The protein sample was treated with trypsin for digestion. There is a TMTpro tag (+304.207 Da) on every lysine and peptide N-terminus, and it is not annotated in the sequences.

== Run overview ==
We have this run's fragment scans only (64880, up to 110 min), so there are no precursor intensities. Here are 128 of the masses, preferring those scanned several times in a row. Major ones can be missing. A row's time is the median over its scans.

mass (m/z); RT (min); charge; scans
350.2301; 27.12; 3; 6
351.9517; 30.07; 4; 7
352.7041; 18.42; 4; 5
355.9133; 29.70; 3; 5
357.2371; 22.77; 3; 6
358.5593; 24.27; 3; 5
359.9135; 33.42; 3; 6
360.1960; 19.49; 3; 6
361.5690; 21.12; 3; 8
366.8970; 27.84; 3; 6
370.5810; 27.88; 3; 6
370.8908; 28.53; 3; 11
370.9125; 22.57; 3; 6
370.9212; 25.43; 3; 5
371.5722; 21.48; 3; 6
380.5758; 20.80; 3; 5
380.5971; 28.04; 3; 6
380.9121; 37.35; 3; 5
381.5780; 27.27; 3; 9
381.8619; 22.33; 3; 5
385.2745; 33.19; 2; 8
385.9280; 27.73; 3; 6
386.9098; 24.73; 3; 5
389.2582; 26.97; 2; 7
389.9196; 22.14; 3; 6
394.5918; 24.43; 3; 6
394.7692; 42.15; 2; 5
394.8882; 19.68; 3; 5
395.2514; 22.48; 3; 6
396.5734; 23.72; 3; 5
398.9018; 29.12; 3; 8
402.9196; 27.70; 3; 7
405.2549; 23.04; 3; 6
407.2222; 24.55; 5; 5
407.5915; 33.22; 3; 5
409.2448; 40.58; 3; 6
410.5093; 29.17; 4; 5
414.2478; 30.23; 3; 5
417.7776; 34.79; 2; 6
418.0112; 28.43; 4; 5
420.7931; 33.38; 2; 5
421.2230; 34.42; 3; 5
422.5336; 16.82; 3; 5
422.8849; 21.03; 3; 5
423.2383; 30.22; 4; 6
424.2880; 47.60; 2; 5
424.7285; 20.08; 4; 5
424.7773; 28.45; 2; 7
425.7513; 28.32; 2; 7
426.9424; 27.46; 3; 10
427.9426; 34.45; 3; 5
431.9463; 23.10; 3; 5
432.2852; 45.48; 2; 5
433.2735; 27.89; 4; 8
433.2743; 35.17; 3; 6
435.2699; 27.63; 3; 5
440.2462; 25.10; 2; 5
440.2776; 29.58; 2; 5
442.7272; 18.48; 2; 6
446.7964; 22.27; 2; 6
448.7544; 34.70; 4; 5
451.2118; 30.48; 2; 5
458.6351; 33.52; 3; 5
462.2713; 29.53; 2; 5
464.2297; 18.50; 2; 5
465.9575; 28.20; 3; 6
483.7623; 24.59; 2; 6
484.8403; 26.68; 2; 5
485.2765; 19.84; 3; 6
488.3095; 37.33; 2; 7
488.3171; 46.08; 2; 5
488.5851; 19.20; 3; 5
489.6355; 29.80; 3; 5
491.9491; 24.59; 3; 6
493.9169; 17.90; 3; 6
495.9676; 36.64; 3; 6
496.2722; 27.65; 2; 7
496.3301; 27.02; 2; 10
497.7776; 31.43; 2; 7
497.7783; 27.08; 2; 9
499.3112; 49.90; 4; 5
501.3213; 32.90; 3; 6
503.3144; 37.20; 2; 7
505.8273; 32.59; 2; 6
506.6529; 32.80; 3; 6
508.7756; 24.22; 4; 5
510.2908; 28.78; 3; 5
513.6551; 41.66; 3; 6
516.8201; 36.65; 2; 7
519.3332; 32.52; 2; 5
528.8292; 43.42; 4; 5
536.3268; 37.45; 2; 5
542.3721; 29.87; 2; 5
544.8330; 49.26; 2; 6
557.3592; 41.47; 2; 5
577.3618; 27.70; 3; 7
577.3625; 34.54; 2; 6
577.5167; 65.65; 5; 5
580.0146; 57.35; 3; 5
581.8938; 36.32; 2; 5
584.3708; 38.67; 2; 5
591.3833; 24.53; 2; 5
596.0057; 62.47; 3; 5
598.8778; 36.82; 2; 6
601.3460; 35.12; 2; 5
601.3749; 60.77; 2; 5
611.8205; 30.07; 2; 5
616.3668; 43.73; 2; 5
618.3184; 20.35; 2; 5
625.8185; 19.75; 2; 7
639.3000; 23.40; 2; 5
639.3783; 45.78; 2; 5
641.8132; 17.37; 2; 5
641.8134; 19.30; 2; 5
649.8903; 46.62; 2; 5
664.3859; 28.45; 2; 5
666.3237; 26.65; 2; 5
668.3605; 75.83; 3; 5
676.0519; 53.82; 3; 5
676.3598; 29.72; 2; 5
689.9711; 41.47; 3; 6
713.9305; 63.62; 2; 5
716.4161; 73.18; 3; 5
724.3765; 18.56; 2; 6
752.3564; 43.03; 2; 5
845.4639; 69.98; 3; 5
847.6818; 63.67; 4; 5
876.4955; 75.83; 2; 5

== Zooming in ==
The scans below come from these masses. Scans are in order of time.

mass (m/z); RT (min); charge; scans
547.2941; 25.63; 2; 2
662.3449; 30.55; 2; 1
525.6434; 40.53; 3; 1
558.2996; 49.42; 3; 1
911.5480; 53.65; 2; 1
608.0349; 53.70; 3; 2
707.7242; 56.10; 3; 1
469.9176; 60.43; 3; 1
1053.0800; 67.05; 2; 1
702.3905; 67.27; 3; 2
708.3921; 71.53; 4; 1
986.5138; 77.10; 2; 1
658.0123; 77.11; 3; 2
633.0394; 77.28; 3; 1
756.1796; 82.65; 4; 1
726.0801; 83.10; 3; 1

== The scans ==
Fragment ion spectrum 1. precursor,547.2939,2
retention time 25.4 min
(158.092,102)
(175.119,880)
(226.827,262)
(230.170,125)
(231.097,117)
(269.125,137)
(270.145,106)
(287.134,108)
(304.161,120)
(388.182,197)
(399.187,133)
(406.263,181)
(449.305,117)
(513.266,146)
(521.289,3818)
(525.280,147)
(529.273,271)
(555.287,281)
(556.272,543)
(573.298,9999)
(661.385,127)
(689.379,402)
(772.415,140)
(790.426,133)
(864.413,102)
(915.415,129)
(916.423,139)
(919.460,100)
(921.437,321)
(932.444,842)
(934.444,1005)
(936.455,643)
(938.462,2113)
Interpretation: TDPATER [very high, 99%]
Assigned peaks: 573.298 = y5+ | 521.289 = b2+ | 175.119 = y1+ | 556.272 = y5-NH3+ | 689.379 = b4+ | 555.287 = y5-H2O+ | 388.182 = y3-NH3+ | 406.263 = b1+ | 772.415 = b5-H2O+ | 399.187 = PATE internal | 790.426 = b5+ | 661.385 = a4+ | 304.161 = y2+ | 231.097 = TE internal | 287.134 = y2-NH3+ | 270.145 = PAT internal | 158.092 = y1-NH3+ | 919.460 = b6+

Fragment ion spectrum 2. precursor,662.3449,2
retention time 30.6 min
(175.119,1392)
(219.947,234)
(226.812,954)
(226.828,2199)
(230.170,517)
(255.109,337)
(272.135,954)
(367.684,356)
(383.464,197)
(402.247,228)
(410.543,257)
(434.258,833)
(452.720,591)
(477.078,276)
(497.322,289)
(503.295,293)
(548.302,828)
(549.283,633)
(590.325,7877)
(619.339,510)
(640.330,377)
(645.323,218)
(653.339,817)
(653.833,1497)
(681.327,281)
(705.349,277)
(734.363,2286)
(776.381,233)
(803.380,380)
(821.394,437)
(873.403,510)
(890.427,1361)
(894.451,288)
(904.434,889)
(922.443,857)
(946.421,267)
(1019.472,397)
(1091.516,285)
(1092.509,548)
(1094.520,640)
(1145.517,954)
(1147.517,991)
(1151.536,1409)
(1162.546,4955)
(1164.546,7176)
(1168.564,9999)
Interpretation: ENADSTLNR [very high, 99%]
Assigned peaks: 590.325 = y5+ | 734.363 = b4+ | 653.833 = precursor-NH3++ | 175.119 = y1+ | 890.427 = y8+ | 272.135 = y2-NH3+ | 904.434 = b6-H2O+ | 922.443 = b6+ | 434.258 = b1+ | 548.302 = b2+ | 653.339 = precursor-H2O++ | 619.339 = b3+ | 873.403 = y8-NH3+ | 821.394 = b5+ | 803.380 = b5-H2O+ | 503.295 = y4+ | 894.451 = a6+ | 705.349 = y6+ | 776.381 = y7+ | 402.247 = y3+

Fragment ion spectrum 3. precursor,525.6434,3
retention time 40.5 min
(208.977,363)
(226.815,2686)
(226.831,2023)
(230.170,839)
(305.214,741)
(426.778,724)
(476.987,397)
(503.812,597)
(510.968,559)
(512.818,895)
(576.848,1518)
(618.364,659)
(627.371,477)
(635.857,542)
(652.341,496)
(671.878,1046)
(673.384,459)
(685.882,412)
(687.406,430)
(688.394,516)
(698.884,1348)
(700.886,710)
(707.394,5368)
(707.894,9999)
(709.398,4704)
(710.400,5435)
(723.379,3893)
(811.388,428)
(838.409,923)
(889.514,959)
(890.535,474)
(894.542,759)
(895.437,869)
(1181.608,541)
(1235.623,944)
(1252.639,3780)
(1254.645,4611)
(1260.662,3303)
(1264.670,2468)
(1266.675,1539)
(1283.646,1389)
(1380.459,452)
Interpretation: KDATQTFR [high, 90%]
Assigned peaks: 723.379 = y6+ | 576.848 = b5++ | 838.409 = y7+ | 512.818 = b4++ | 305.214 = whole tag | 426.778 = b2++ | 618.364 = b6-H2O++ | 503.812 = b4-H2O++ | 652.341 = y5+ | 627.371 = b6++

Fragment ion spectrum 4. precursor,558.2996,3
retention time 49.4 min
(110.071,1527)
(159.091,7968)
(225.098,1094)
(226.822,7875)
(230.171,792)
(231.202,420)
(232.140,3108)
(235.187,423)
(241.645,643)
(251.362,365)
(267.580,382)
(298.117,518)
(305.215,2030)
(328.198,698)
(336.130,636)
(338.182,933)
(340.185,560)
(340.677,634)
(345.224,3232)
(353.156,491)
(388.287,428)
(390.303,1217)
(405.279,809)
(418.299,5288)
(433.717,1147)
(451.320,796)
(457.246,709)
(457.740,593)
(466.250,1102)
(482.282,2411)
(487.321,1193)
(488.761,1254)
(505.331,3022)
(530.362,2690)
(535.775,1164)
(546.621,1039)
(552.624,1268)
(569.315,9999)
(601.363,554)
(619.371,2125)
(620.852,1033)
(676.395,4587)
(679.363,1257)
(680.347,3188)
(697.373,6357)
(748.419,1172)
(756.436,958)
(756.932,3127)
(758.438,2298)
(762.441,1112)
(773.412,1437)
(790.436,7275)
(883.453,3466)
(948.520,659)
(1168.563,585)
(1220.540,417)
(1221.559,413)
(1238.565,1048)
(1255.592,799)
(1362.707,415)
Interpretation: ISNGNWQSHIGR [very high, 99%]
Assigned peaks: 569.315 = y5+ | 159.091 = imm(W) | 790.436 = b5+ | 697.373 = y6+ | 418.299 = b1+ | 676.395 = b4+ | 883.453 = y7+ | 345.224 = y3+ | 680.347 = y6-NH3+ | 232.140 = y2+ | 505.331 = b2+ | 482.282 = y4+ | 619.371 = b3+ | 305.215 = whole tag | 110.071 = imm(H) | 773.412 = b5-NH3+ | 552.624 = precursor-NH3+++ | 679.363 = y6-H2O+ | 390.303 = a1+ | 487.321 = b2-H2O+ | 433.717 = y7-NH3++ | 762.441 = a5+ | 225.098 = SH internal | 1238.565 = y11-NH3+ | 338.182 = SHI internal | 1255.592 = y11+ | 328.198 = y3-NH3+ | 241.645 = y4++ | 340.677 = y6-NH3++ | 1168.563 = y10+ | 340.185 = y6-H2O++ | 601.363 = b3-H2O+ | 353.156 = QSH internal

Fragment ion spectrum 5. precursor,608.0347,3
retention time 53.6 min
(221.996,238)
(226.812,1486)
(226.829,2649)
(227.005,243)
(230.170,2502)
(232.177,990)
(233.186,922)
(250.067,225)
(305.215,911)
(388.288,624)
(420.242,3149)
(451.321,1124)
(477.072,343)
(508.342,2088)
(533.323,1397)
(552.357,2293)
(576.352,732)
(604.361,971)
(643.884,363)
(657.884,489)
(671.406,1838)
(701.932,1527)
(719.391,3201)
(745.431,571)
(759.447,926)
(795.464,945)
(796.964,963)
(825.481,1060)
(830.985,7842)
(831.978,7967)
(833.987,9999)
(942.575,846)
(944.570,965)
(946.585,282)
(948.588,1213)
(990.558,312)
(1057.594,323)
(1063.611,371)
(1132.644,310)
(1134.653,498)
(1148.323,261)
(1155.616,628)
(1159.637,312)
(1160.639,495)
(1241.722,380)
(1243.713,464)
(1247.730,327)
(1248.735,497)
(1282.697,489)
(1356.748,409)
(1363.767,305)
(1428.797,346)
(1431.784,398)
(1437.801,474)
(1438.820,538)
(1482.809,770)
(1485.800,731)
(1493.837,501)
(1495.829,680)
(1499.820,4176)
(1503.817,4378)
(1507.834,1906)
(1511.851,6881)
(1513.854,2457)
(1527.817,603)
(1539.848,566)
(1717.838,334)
Interpretation: DLADKYGK [very high, 99%]
Assigned peaks: 719.391 = b4+ | 420.242 = b1+ | 552.357 = y4++ | 508.342 = y2+ | 671.406 = y3+ | 701.932 = y7++ | 533.323 = b2+ | 451.321 = y1+ | 604.361 = b3+ | 305.215 = whole tag | 576.352 = b5++ | 657.884 = b6++

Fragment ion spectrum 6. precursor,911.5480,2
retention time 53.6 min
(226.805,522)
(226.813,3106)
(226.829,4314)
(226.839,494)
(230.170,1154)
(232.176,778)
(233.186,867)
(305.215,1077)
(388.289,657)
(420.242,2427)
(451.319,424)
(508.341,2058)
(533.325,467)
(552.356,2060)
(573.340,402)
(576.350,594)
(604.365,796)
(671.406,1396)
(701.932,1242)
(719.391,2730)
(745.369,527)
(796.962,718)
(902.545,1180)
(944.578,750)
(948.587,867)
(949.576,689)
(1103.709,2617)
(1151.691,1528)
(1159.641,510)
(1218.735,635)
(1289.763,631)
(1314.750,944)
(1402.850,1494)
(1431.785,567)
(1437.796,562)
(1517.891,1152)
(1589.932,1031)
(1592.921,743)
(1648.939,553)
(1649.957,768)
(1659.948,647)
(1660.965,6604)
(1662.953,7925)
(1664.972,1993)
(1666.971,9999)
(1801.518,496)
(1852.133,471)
The same neutral mass as scan 5, in a different charge state and at about the same time. Recurring here: scan 5's b3+, b4+, b5++, y1+, y2+, y3+, y4++ and y7++.
Interpretation: DLADKYGK [very high, 99%]
Assigned peaks: 719.391 = b4+ | 1103.709 = y4+ | 420.242 = b1+ | 552.356 = y4++ | 508.341 = y2+ | 1151.691 = b5+ | 1402.850 = y7+ | 671.406 = y3+ | 701.932 = y7++ | 902.545 = precursor-H2O++ | 305.215 = whole tag | 1314.750 = b6+ | 604.365 = b3+ | 1218.735 = y5+ | 1289.763 = y6+ | 576.350 = b5++ | 533.325 = b2+ | 451.319 = y1+

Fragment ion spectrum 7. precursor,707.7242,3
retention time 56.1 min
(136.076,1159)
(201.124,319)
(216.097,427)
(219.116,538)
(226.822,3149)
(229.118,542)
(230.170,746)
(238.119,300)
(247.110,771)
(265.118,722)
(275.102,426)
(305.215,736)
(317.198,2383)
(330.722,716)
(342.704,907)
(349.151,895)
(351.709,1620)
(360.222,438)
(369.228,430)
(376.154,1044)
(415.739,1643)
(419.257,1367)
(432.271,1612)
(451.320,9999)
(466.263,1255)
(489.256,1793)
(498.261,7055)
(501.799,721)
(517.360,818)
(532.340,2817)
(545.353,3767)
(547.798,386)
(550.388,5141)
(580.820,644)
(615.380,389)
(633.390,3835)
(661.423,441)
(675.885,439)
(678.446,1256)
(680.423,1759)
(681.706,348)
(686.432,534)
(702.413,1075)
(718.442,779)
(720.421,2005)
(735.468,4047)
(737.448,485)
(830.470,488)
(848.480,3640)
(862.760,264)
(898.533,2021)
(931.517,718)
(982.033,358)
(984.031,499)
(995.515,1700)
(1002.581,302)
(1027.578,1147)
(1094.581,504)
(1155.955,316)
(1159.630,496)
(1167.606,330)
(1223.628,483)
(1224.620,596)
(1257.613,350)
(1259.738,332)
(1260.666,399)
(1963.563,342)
Interpretation: NLTSQM[+15.9949]VEYGQVK [very high, 99%]
Assigned peaks: 451.320 = y1+ | 550.388 = y2+ | 735.468 = y4+ | 633.390 = b3+ | 848.480 = b5+ | 532.340 = b2+ | 898.533 = y5+ | 720.421 = b4+ | 995.515 = b6+ | 419.257 = b1+ | 678.446 = y3+ | 136.076 = imm(Y) | 1027.578 = y6+ | 702.413 = b4-H2O+ | 376.154 = M[+15.9949]VE internal | 349.151 = YGQ internal | 718.442 = y4-NH3+ | 247.110 = M[+15.9949]V internal | 305.215 = whole tag | 931.517 = b6-CH4SO+ | 229.118 = VE internal | 219.116 = M[+15.9949]V-CO internal | 1094.581 = b7+ | 1159.630 = b8-CH4SO+ | 830.470 = b5-H2O+ | 1223.628 = b8+ | 661.423 = y3-NH3+ | 216.097 = SQ internal | 615.380 = b3-H2O+ | 201.124 = VE-CO internal

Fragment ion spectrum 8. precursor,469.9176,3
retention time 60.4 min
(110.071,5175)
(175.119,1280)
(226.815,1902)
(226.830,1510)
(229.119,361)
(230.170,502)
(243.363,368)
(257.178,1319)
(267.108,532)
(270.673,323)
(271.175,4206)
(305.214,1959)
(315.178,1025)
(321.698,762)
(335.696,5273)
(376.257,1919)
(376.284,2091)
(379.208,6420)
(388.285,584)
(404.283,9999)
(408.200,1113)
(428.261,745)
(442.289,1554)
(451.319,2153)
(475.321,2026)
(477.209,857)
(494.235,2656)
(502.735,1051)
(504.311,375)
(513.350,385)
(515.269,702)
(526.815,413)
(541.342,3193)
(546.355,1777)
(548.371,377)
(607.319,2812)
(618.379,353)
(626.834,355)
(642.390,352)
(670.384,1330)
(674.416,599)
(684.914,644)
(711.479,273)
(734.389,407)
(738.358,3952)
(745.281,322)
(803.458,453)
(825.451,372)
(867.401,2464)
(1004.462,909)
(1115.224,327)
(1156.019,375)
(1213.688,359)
Interpretation: VHEMLDGFR [very high, 99%]
Assigned peaks: 404.283 = b1+ | 379.208 = y3+ | 335.696 = b3++ | 110.071 = imm(H) | 271.175 = b2++ | 738.358 = y6+ | 541.342 = b2+ | 607.319 = y5+ | 494.235 = y4+ | 867.401 = y7+ | 376.284 = a1+ | 305.214 = whole tag | 670.384 = b3+ | 175.119 = y1+ | 502.735 = y8++ | 1004.462 = y8+ | 477.209 = y4-NH3+ | 515.269 = b6++ | 267.108 = HE internal | 513.350 = a2+ | 229.119 = LD internal | 642.390 = a3+

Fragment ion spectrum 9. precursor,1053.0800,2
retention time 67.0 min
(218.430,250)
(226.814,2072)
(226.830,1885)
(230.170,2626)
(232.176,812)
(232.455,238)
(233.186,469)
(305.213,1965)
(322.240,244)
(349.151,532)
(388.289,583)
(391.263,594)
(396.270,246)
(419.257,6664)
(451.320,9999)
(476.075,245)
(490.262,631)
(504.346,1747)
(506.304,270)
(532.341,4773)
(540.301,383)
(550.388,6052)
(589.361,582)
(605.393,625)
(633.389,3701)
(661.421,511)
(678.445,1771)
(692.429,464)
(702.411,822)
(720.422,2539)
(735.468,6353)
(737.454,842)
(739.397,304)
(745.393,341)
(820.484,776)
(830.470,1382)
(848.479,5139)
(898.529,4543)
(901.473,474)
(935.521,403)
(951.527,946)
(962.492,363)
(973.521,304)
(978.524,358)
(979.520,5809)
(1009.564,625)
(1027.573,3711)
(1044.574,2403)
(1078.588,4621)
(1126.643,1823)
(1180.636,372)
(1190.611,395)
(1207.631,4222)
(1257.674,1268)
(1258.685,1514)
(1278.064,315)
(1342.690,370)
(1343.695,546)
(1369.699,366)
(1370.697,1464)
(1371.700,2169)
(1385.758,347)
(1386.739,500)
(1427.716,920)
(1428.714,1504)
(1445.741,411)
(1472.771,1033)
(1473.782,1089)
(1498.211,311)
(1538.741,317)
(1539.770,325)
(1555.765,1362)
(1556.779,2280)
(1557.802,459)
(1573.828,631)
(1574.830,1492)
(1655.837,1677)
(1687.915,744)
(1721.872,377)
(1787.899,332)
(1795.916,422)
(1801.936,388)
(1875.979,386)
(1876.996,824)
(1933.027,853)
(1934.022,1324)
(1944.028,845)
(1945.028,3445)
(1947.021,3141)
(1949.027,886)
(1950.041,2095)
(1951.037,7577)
Against scan 7, the neutral mass is about 16.01 Da lighter. Shared peaks include scan 7's b4+, b5+, y1+, y2+, y3+, y4+, y5+ and y6+. Moved by the same mass: that scan's b6+ to 979.520, b7+ to 1078.588, b8+ to 1207.631.
Interpretation: NLTSQMVEYGQVK [very high, 99%]
Assigned peaks: 451.320 = y1+ | 419.257 = b1+ | 735.468 = y4+ | 550.388 = y2+ | 979.520 = b6+ | 848.479 = b5+ | 532.341 = b2+ | 1078.588 = b7+ | 898.529 = y5+ | 1207.631 = b8+ | 1027.573 = y6+ | 633.389 = b3+ | 720.422 = b4+ | 1044.574 = precursor-NH3++ | 1556.779 = b11+ iso1 | 1371.700 = b9+ iso1 | 305.213 = whole tag | 1126.643 = y7+ | 678.445 = y3+ | 504.346 = a2+ | 1258.685 = y8+ iso1 | 1428.714 = b10+ iso1 | 1370.697 = b9+ | 830.470 = b5-H2O+ | 1555.765 = b11+ | 1257.674 = y8+ | 1473.782 = y10+ iso1 | 1472.771 = y10+ | 951.527 = a6+ | 1427.716 = b10+ | 702.411 = b4-H2O+ | 820.484 = a5+ | 1573.828 = y11+ | 605.393 = a3+ | 1009.564 = y6-H2O+ | 391.263 = a1+ | 1343.695 = a9+ iso1 | 349.151 = YGQ internal | 661.421 = y3-NH3+ | 692.429 = a4+ | 1190.611 = b8-NH3+ | 1342.690 = a9+ | 962.492 = b6-NH3+ | 1538.741 = b11-NH3+

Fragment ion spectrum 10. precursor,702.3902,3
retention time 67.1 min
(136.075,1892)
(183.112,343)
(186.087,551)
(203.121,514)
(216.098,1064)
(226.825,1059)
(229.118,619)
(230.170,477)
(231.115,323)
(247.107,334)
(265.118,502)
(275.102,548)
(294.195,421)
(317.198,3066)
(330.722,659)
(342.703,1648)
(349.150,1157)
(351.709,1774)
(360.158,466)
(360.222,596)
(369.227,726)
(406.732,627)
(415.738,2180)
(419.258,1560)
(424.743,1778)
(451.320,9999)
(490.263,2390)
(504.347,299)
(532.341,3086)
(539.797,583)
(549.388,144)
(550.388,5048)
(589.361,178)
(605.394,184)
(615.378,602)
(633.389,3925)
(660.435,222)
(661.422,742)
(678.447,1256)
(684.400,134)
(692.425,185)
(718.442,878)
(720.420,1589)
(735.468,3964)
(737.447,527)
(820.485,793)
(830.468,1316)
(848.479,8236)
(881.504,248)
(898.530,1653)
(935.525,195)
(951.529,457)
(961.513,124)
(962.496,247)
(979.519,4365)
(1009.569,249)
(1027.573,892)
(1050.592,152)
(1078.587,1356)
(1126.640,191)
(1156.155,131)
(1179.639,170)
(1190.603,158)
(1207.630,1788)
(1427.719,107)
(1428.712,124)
The same neutral mass as scan 9, at another charge and at about the same time. Shared peaks include that scan's b10+, y1+, y2+, y3+, y4+, y5+, y6+ and y7+.
Interpretation: NLTSQMVEYGQVK [very high, 99%]
Assigned peaks: 451.320 = y1+ | 848.479 = b5+ | 550.388 = y2+ | 979.519 = b6+ | 735.468 = y4+ | 633.389 = b3+ | 532.341 = b2+ | 136.075 = imm(Y) | 1207.630 = b8+ | 898.530 = y5+ | 720.420 = b4+ | 419.258 = b1+ | 1078.587 = b7+ | 830.468 = b5-H2O+ | 678.447 = y3+ | 349.150 = YGQ internal | 216.098 = SQ internal | 1027.573 = y6+ | 718.442 = y4-NH3+ | 820.485 = a5+ | 661.422 = y3-NH3+ | 229.118 = VE internal | 615.378 = b3-H2O+ | 186.087 = GQ internal | 203.121 = MV-CO internal | 360.158 = MVE internal | 951.529 = a6+ | 231.115 = MV internal | 504.347 = a2+ | 1009.569 = y6-H2O+ | 881.504 = y5-NH3+ | 962.496 = b6-NH3+ | 660.435 = y3-H2O+ | 1126.640 = y7+ | 692.425 = a4+ | 605.394 = a3+ | 1179.639 = a8+ | 1190.603 = b8-NH3+ | 1050.592 = a7+ | 1428.712 = b10+ iso1 | 961.513 = b6-H2O+ | 1427.719 = b10+

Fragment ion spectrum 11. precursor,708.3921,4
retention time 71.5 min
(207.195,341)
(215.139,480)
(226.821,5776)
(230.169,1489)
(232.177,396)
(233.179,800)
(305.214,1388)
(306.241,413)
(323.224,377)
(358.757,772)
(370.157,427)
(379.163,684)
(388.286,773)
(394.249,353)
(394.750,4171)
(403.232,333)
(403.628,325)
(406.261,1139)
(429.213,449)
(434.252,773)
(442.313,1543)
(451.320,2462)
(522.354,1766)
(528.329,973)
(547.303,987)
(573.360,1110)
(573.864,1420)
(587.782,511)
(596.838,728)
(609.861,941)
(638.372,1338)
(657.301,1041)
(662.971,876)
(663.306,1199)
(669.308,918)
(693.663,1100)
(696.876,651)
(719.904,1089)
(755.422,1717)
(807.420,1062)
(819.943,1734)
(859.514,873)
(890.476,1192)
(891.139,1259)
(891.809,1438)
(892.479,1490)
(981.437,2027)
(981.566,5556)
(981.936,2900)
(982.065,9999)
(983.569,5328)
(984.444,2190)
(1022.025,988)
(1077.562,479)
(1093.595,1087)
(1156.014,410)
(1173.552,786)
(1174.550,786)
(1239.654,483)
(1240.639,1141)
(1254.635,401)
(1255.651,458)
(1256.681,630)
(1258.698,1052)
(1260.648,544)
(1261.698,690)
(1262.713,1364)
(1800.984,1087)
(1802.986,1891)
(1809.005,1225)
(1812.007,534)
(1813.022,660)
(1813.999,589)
Interpretation: RLVDLPGYGYAEVPEEMKR [very high, 99%]
Assigned peaks: 394.750 = b4++ | 819.943 = b12++ | 755.422 = b11++ | 305.214 = whole tag | 638.372 = b9++ | 719.904 = b10++ | 1093.595 = y6+ | 1258.698 = b9-NH3+ | 1022.025 = y15++ | 547.303 = y6++ | 528.329 = b7++ | 609.861 = b8++ | 434.252 = y4++ | 596.838 = y7++ | 696.876 = y9++

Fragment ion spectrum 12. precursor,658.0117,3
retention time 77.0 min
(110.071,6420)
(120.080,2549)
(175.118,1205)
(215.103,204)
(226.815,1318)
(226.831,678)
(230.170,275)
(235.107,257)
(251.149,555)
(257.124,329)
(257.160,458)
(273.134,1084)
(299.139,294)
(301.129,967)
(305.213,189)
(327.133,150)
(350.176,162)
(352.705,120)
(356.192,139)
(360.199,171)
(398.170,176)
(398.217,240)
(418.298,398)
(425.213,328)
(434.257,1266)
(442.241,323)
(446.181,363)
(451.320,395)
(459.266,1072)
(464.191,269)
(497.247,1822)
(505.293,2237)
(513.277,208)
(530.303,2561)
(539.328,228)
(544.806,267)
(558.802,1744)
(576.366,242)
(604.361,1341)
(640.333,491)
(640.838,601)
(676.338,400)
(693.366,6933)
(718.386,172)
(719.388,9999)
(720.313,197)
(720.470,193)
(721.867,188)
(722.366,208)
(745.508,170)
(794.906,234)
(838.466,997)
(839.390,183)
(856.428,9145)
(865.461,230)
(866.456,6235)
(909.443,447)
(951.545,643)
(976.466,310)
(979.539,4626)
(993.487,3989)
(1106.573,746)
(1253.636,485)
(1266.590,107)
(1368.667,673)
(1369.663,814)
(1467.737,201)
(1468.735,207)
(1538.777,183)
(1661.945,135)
Interpretation: EAVDFLHYYAGQVR [very high, 99%]
Assigned peaks: 719.388 = b4+ | 856.428 = y7+ | 693.366 = y6+ | 110.071 = imm(H) | 866.456 = b5+ | 979.539 = b6+ | 993.487 = y8+ | 530.303 = y5+ | 120.080 = imm(F) | 505.293 = b2+ | 497.247 = y8++ | 558.802 = b7++ | 604.361 = b3+ | 434.257 = b1+ | 175.118 = y1+ | 273.134 = HY-CO internal | 459.266 = y4+ | 838.466 = a5+ | 301.129 = HY internal | 1369.663 = y11+ iso1 | 1106.573 = y9+ | 1368.667 = y11+ | 951.545 = a6+ | 640.838 = b8++ iso1 | 251.149 = LH internal | 640.333 = b8++ | 1253.636 = y10+ | 257.160 = y2-NH3+ | 676.338 = y6-NH3+ | 257.124 = AGQ internal | 442.241 = y4-NH3+ | 976.466 = y8-NH3+ | 299.139 = YY-CO internal | 464.191 = HYY internal | 235.107 = YA internal | 576.366 = a3+ | 398.217 = FLH internal | 513.277 = y5-NH3+ | 722.366 = b9++ iso1 | 1468.735 = y12+ iso1 | 215.103 = VD internal | 1467.737 = y12+ | 305.213 = whole tag | 721.867 = b9++ | 1538.777 = y13+ | 398.170 = YYA internal | 327.133 = YY internal | 356.192 = AGQV internal

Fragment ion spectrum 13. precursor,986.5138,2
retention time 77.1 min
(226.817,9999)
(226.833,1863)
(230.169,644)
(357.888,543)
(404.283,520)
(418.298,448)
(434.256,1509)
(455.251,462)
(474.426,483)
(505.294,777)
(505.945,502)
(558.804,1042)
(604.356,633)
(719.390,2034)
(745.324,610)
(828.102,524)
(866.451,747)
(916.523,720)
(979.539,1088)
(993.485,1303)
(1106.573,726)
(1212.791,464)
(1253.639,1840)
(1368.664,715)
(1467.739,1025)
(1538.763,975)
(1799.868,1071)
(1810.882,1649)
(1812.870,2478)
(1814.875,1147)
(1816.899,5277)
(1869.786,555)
The same neutral mass as scan 12, at another charge and at about the same time. Recurring here: that scan's b6+, b7++, y8+, y9+, y10+, y11+, y12+ and y13+.
Interpretation: EAVDFLHYYAGQVR [very high, 99%]
Assigned peaks: 719.390 = b4+ | 1253.639 = y10+ | 434.256 = b1+ | 993.485 = y8+ | 979.539 = b6+ | 558.804 = b7++ | 1467.739 = y12+ | 1538.763 = y13+ | 505.294 = b2+ | 866.451 = b5+ | 1106.573 = y9+ | 1368.664 = y11+ | 604.356 = b3+

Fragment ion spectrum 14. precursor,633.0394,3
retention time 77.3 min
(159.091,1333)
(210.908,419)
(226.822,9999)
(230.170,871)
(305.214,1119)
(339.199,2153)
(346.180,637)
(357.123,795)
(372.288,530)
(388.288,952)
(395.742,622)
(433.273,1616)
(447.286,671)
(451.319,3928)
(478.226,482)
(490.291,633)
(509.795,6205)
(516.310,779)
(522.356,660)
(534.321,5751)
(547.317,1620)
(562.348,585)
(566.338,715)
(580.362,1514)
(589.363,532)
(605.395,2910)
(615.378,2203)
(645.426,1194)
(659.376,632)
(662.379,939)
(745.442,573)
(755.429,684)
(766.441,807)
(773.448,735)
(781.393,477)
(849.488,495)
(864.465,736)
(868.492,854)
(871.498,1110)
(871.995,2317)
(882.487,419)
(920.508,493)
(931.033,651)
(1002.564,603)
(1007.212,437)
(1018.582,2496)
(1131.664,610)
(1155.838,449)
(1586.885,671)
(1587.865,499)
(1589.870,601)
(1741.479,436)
Interpretation: RTDIIDIWEK [very high, 99%]
Assigned peaks: 509.795 = b6++ | 451.319 = y1+ | 1018.582 = b6+ | 339.199 = b3++ | 580.362 = y2+ | 159.091 = imm(W) | 305.214 = whole tag | 766.441 = y3+ | 773.448 = b4-NH3+ | 566.338 = b7++ | 659.376 = b8++ | 395.742 = b4++ | 1131.664 = b7+ | 562.348 = y2-H2O+

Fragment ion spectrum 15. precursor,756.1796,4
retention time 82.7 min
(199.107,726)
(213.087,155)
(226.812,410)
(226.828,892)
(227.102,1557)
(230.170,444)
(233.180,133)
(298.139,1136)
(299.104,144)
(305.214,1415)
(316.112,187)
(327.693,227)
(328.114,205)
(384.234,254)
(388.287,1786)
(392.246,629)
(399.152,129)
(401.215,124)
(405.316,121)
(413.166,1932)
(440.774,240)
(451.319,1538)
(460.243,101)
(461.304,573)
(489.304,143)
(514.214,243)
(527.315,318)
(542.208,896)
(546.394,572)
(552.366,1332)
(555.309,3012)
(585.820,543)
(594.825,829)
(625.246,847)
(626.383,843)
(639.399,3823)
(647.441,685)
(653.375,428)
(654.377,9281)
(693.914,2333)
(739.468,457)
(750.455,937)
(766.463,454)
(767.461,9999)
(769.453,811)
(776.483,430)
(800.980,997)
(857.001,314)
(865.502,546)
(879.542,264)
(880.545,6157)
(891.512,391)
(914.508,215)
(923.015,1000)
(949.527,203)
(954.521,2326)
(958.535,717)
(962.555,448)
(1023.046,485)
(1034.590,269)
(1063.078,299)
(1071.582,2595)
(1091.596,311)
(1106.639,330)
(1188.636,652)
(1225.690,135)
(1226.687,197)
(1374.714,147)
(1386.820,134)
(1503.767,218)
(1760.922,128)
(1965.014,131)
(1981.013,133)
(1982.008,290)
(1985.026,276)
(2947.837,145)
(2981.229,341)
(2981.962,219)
Interpretation: SYVILPEADETLKWESTK [very high, 99%]
Assigned peaks: 767.461 = b4+ | 654.377 = b3+ | 880.545 = b5+ | 639.399 = y3+ | 555.309 = b2+ | 1071.582 = y13++ | 693.914 = y6++ | 954.521 = y5+ | 413.166 = PEAD internal | 227.102 = PE internal | 451.319 = y1+ | 305.214 = whole tag | 552.366 = y2+ | 298.139 = PEA internal | 923.015 = y10++ | 800.980 = y8++ | 750.455 = y7++ | 542.208 = PEADE internal | 626.383 = a3+ | 199.107 = PE-CO internal | 958.535 = y11++ | 647.441 = TLK internal | 392.246 = b1+ | 546.394 = LK internal | 865.502 = y9++ | 1023.046 = y12++ | 739.468 = a4+ | 776.483 = ETLK internal | 1106.639 = b7+ | 527.315 = a2+ | 1034.590 = b13++ | 914.508 = y10-NH3++ | 949.527 = y11-H2O++ | 316.112 = EAD internal | 489.304 = YVIL internal | 1225.690 = y16-NH3++ | 1386.820 = y6+

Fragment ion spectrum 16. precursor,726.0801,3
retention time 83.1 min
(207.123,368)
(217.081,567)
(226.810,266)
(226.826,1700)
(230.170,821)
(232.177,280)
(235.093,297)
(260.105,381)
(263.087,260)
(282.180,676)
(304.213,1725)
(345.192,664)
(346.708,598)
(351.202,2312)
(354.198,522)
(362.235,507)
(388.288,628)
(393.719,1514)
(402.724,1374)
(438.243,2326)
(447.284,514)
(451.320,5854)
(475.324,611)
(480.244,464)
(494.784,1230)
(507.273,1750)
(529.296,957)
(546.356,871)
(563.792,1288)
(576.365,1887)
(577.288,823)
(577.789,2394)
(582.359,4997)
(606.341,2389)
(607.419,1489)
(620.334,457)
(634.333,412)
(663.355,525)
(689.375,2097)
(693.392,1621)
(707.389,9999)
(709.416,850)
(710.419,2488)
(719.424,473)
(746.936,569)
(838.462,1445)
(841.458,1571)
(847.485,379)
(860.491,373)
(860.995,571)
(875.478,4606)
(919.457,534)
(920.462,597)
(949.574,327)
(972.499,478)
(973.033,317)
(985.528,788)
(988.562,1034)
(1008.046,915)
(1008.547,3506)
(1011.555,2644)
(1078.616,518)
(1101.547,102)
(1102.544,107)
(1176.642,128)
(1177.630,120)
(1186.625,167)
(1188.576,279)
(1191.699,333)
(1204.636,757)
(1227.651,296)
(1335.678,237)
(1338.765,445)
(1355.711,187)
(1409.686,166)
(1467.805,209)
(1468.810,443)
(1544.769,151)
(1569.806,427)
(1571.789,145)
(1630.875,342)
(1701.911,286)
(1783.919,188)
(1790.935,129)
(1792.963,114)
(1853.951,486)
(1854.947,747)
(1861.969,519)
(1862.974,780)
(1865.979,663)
Interpretation: GLAYEFIEQVDKR [high, 90%]
Assigned peaks: 304.213 = y2++ | 607.419 = y2+ | 838.462 = b5+ | 546.356 = b3+ | 709.416 = b4+ | 985.528 = b6+ | 475.324 = b2+ | 1078.616 = y6+ | 362.235 = b1+ | 1338.765 = y8+ | 1569.806 = b11+ | 1630.875 = y10+ | 1191.699 = y7+ | 949.574 = y5+ | 1227.651 = b8+ | 1701.911 = y11+ | 1467.805 = y9+ | 1355.711 = b9+
Probably mixed in: SDVTPALSEMMQMK/3 at m/z 726.05, with 451.320 = y1+ | 507.273 = b2+ | 582.359 = y2+ | 606.341 = b3+ | 707.389 = b4+ | 710.419 = y3+ | 841.458 = y4+ | 875.478 = b6+ | 972.499 = y5+ | 988.562 = b7+ | 1188.576 = y7+ | 1204.636 = b9+ | 1335.678 = b10+

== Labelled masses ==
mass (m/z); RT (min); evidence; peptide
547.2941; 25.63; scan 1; TDPATER
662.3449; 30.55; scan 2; ENADSTLNR
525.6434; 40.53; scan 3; KDATQTFR
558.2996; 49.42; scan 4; ISNGNWQSHIGR
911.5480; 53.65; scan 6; DLADKYGK
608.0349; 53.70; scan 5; DLADKYGK
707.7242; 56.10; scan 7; NLTSQM[+15.9949]VEYGQVK
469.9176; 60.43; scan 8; VHEMLDGFR
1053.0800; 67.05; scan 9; NLTSQMVEYGQVK
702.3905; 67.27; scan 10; NLTSQMVEYGQVK
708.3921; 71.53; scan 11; RLVDLPGYGYAEVPEEMKR
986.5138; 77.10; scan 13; EAVDFLHYYAGQVR
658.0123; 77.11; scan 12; EAVDFLHYYAGQVR
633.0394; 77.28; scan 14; RTDIIDIWEK
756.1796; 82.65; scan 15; SYVILPEADETLKWESTK
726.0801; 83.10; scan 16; GLAYEFIEQVDKR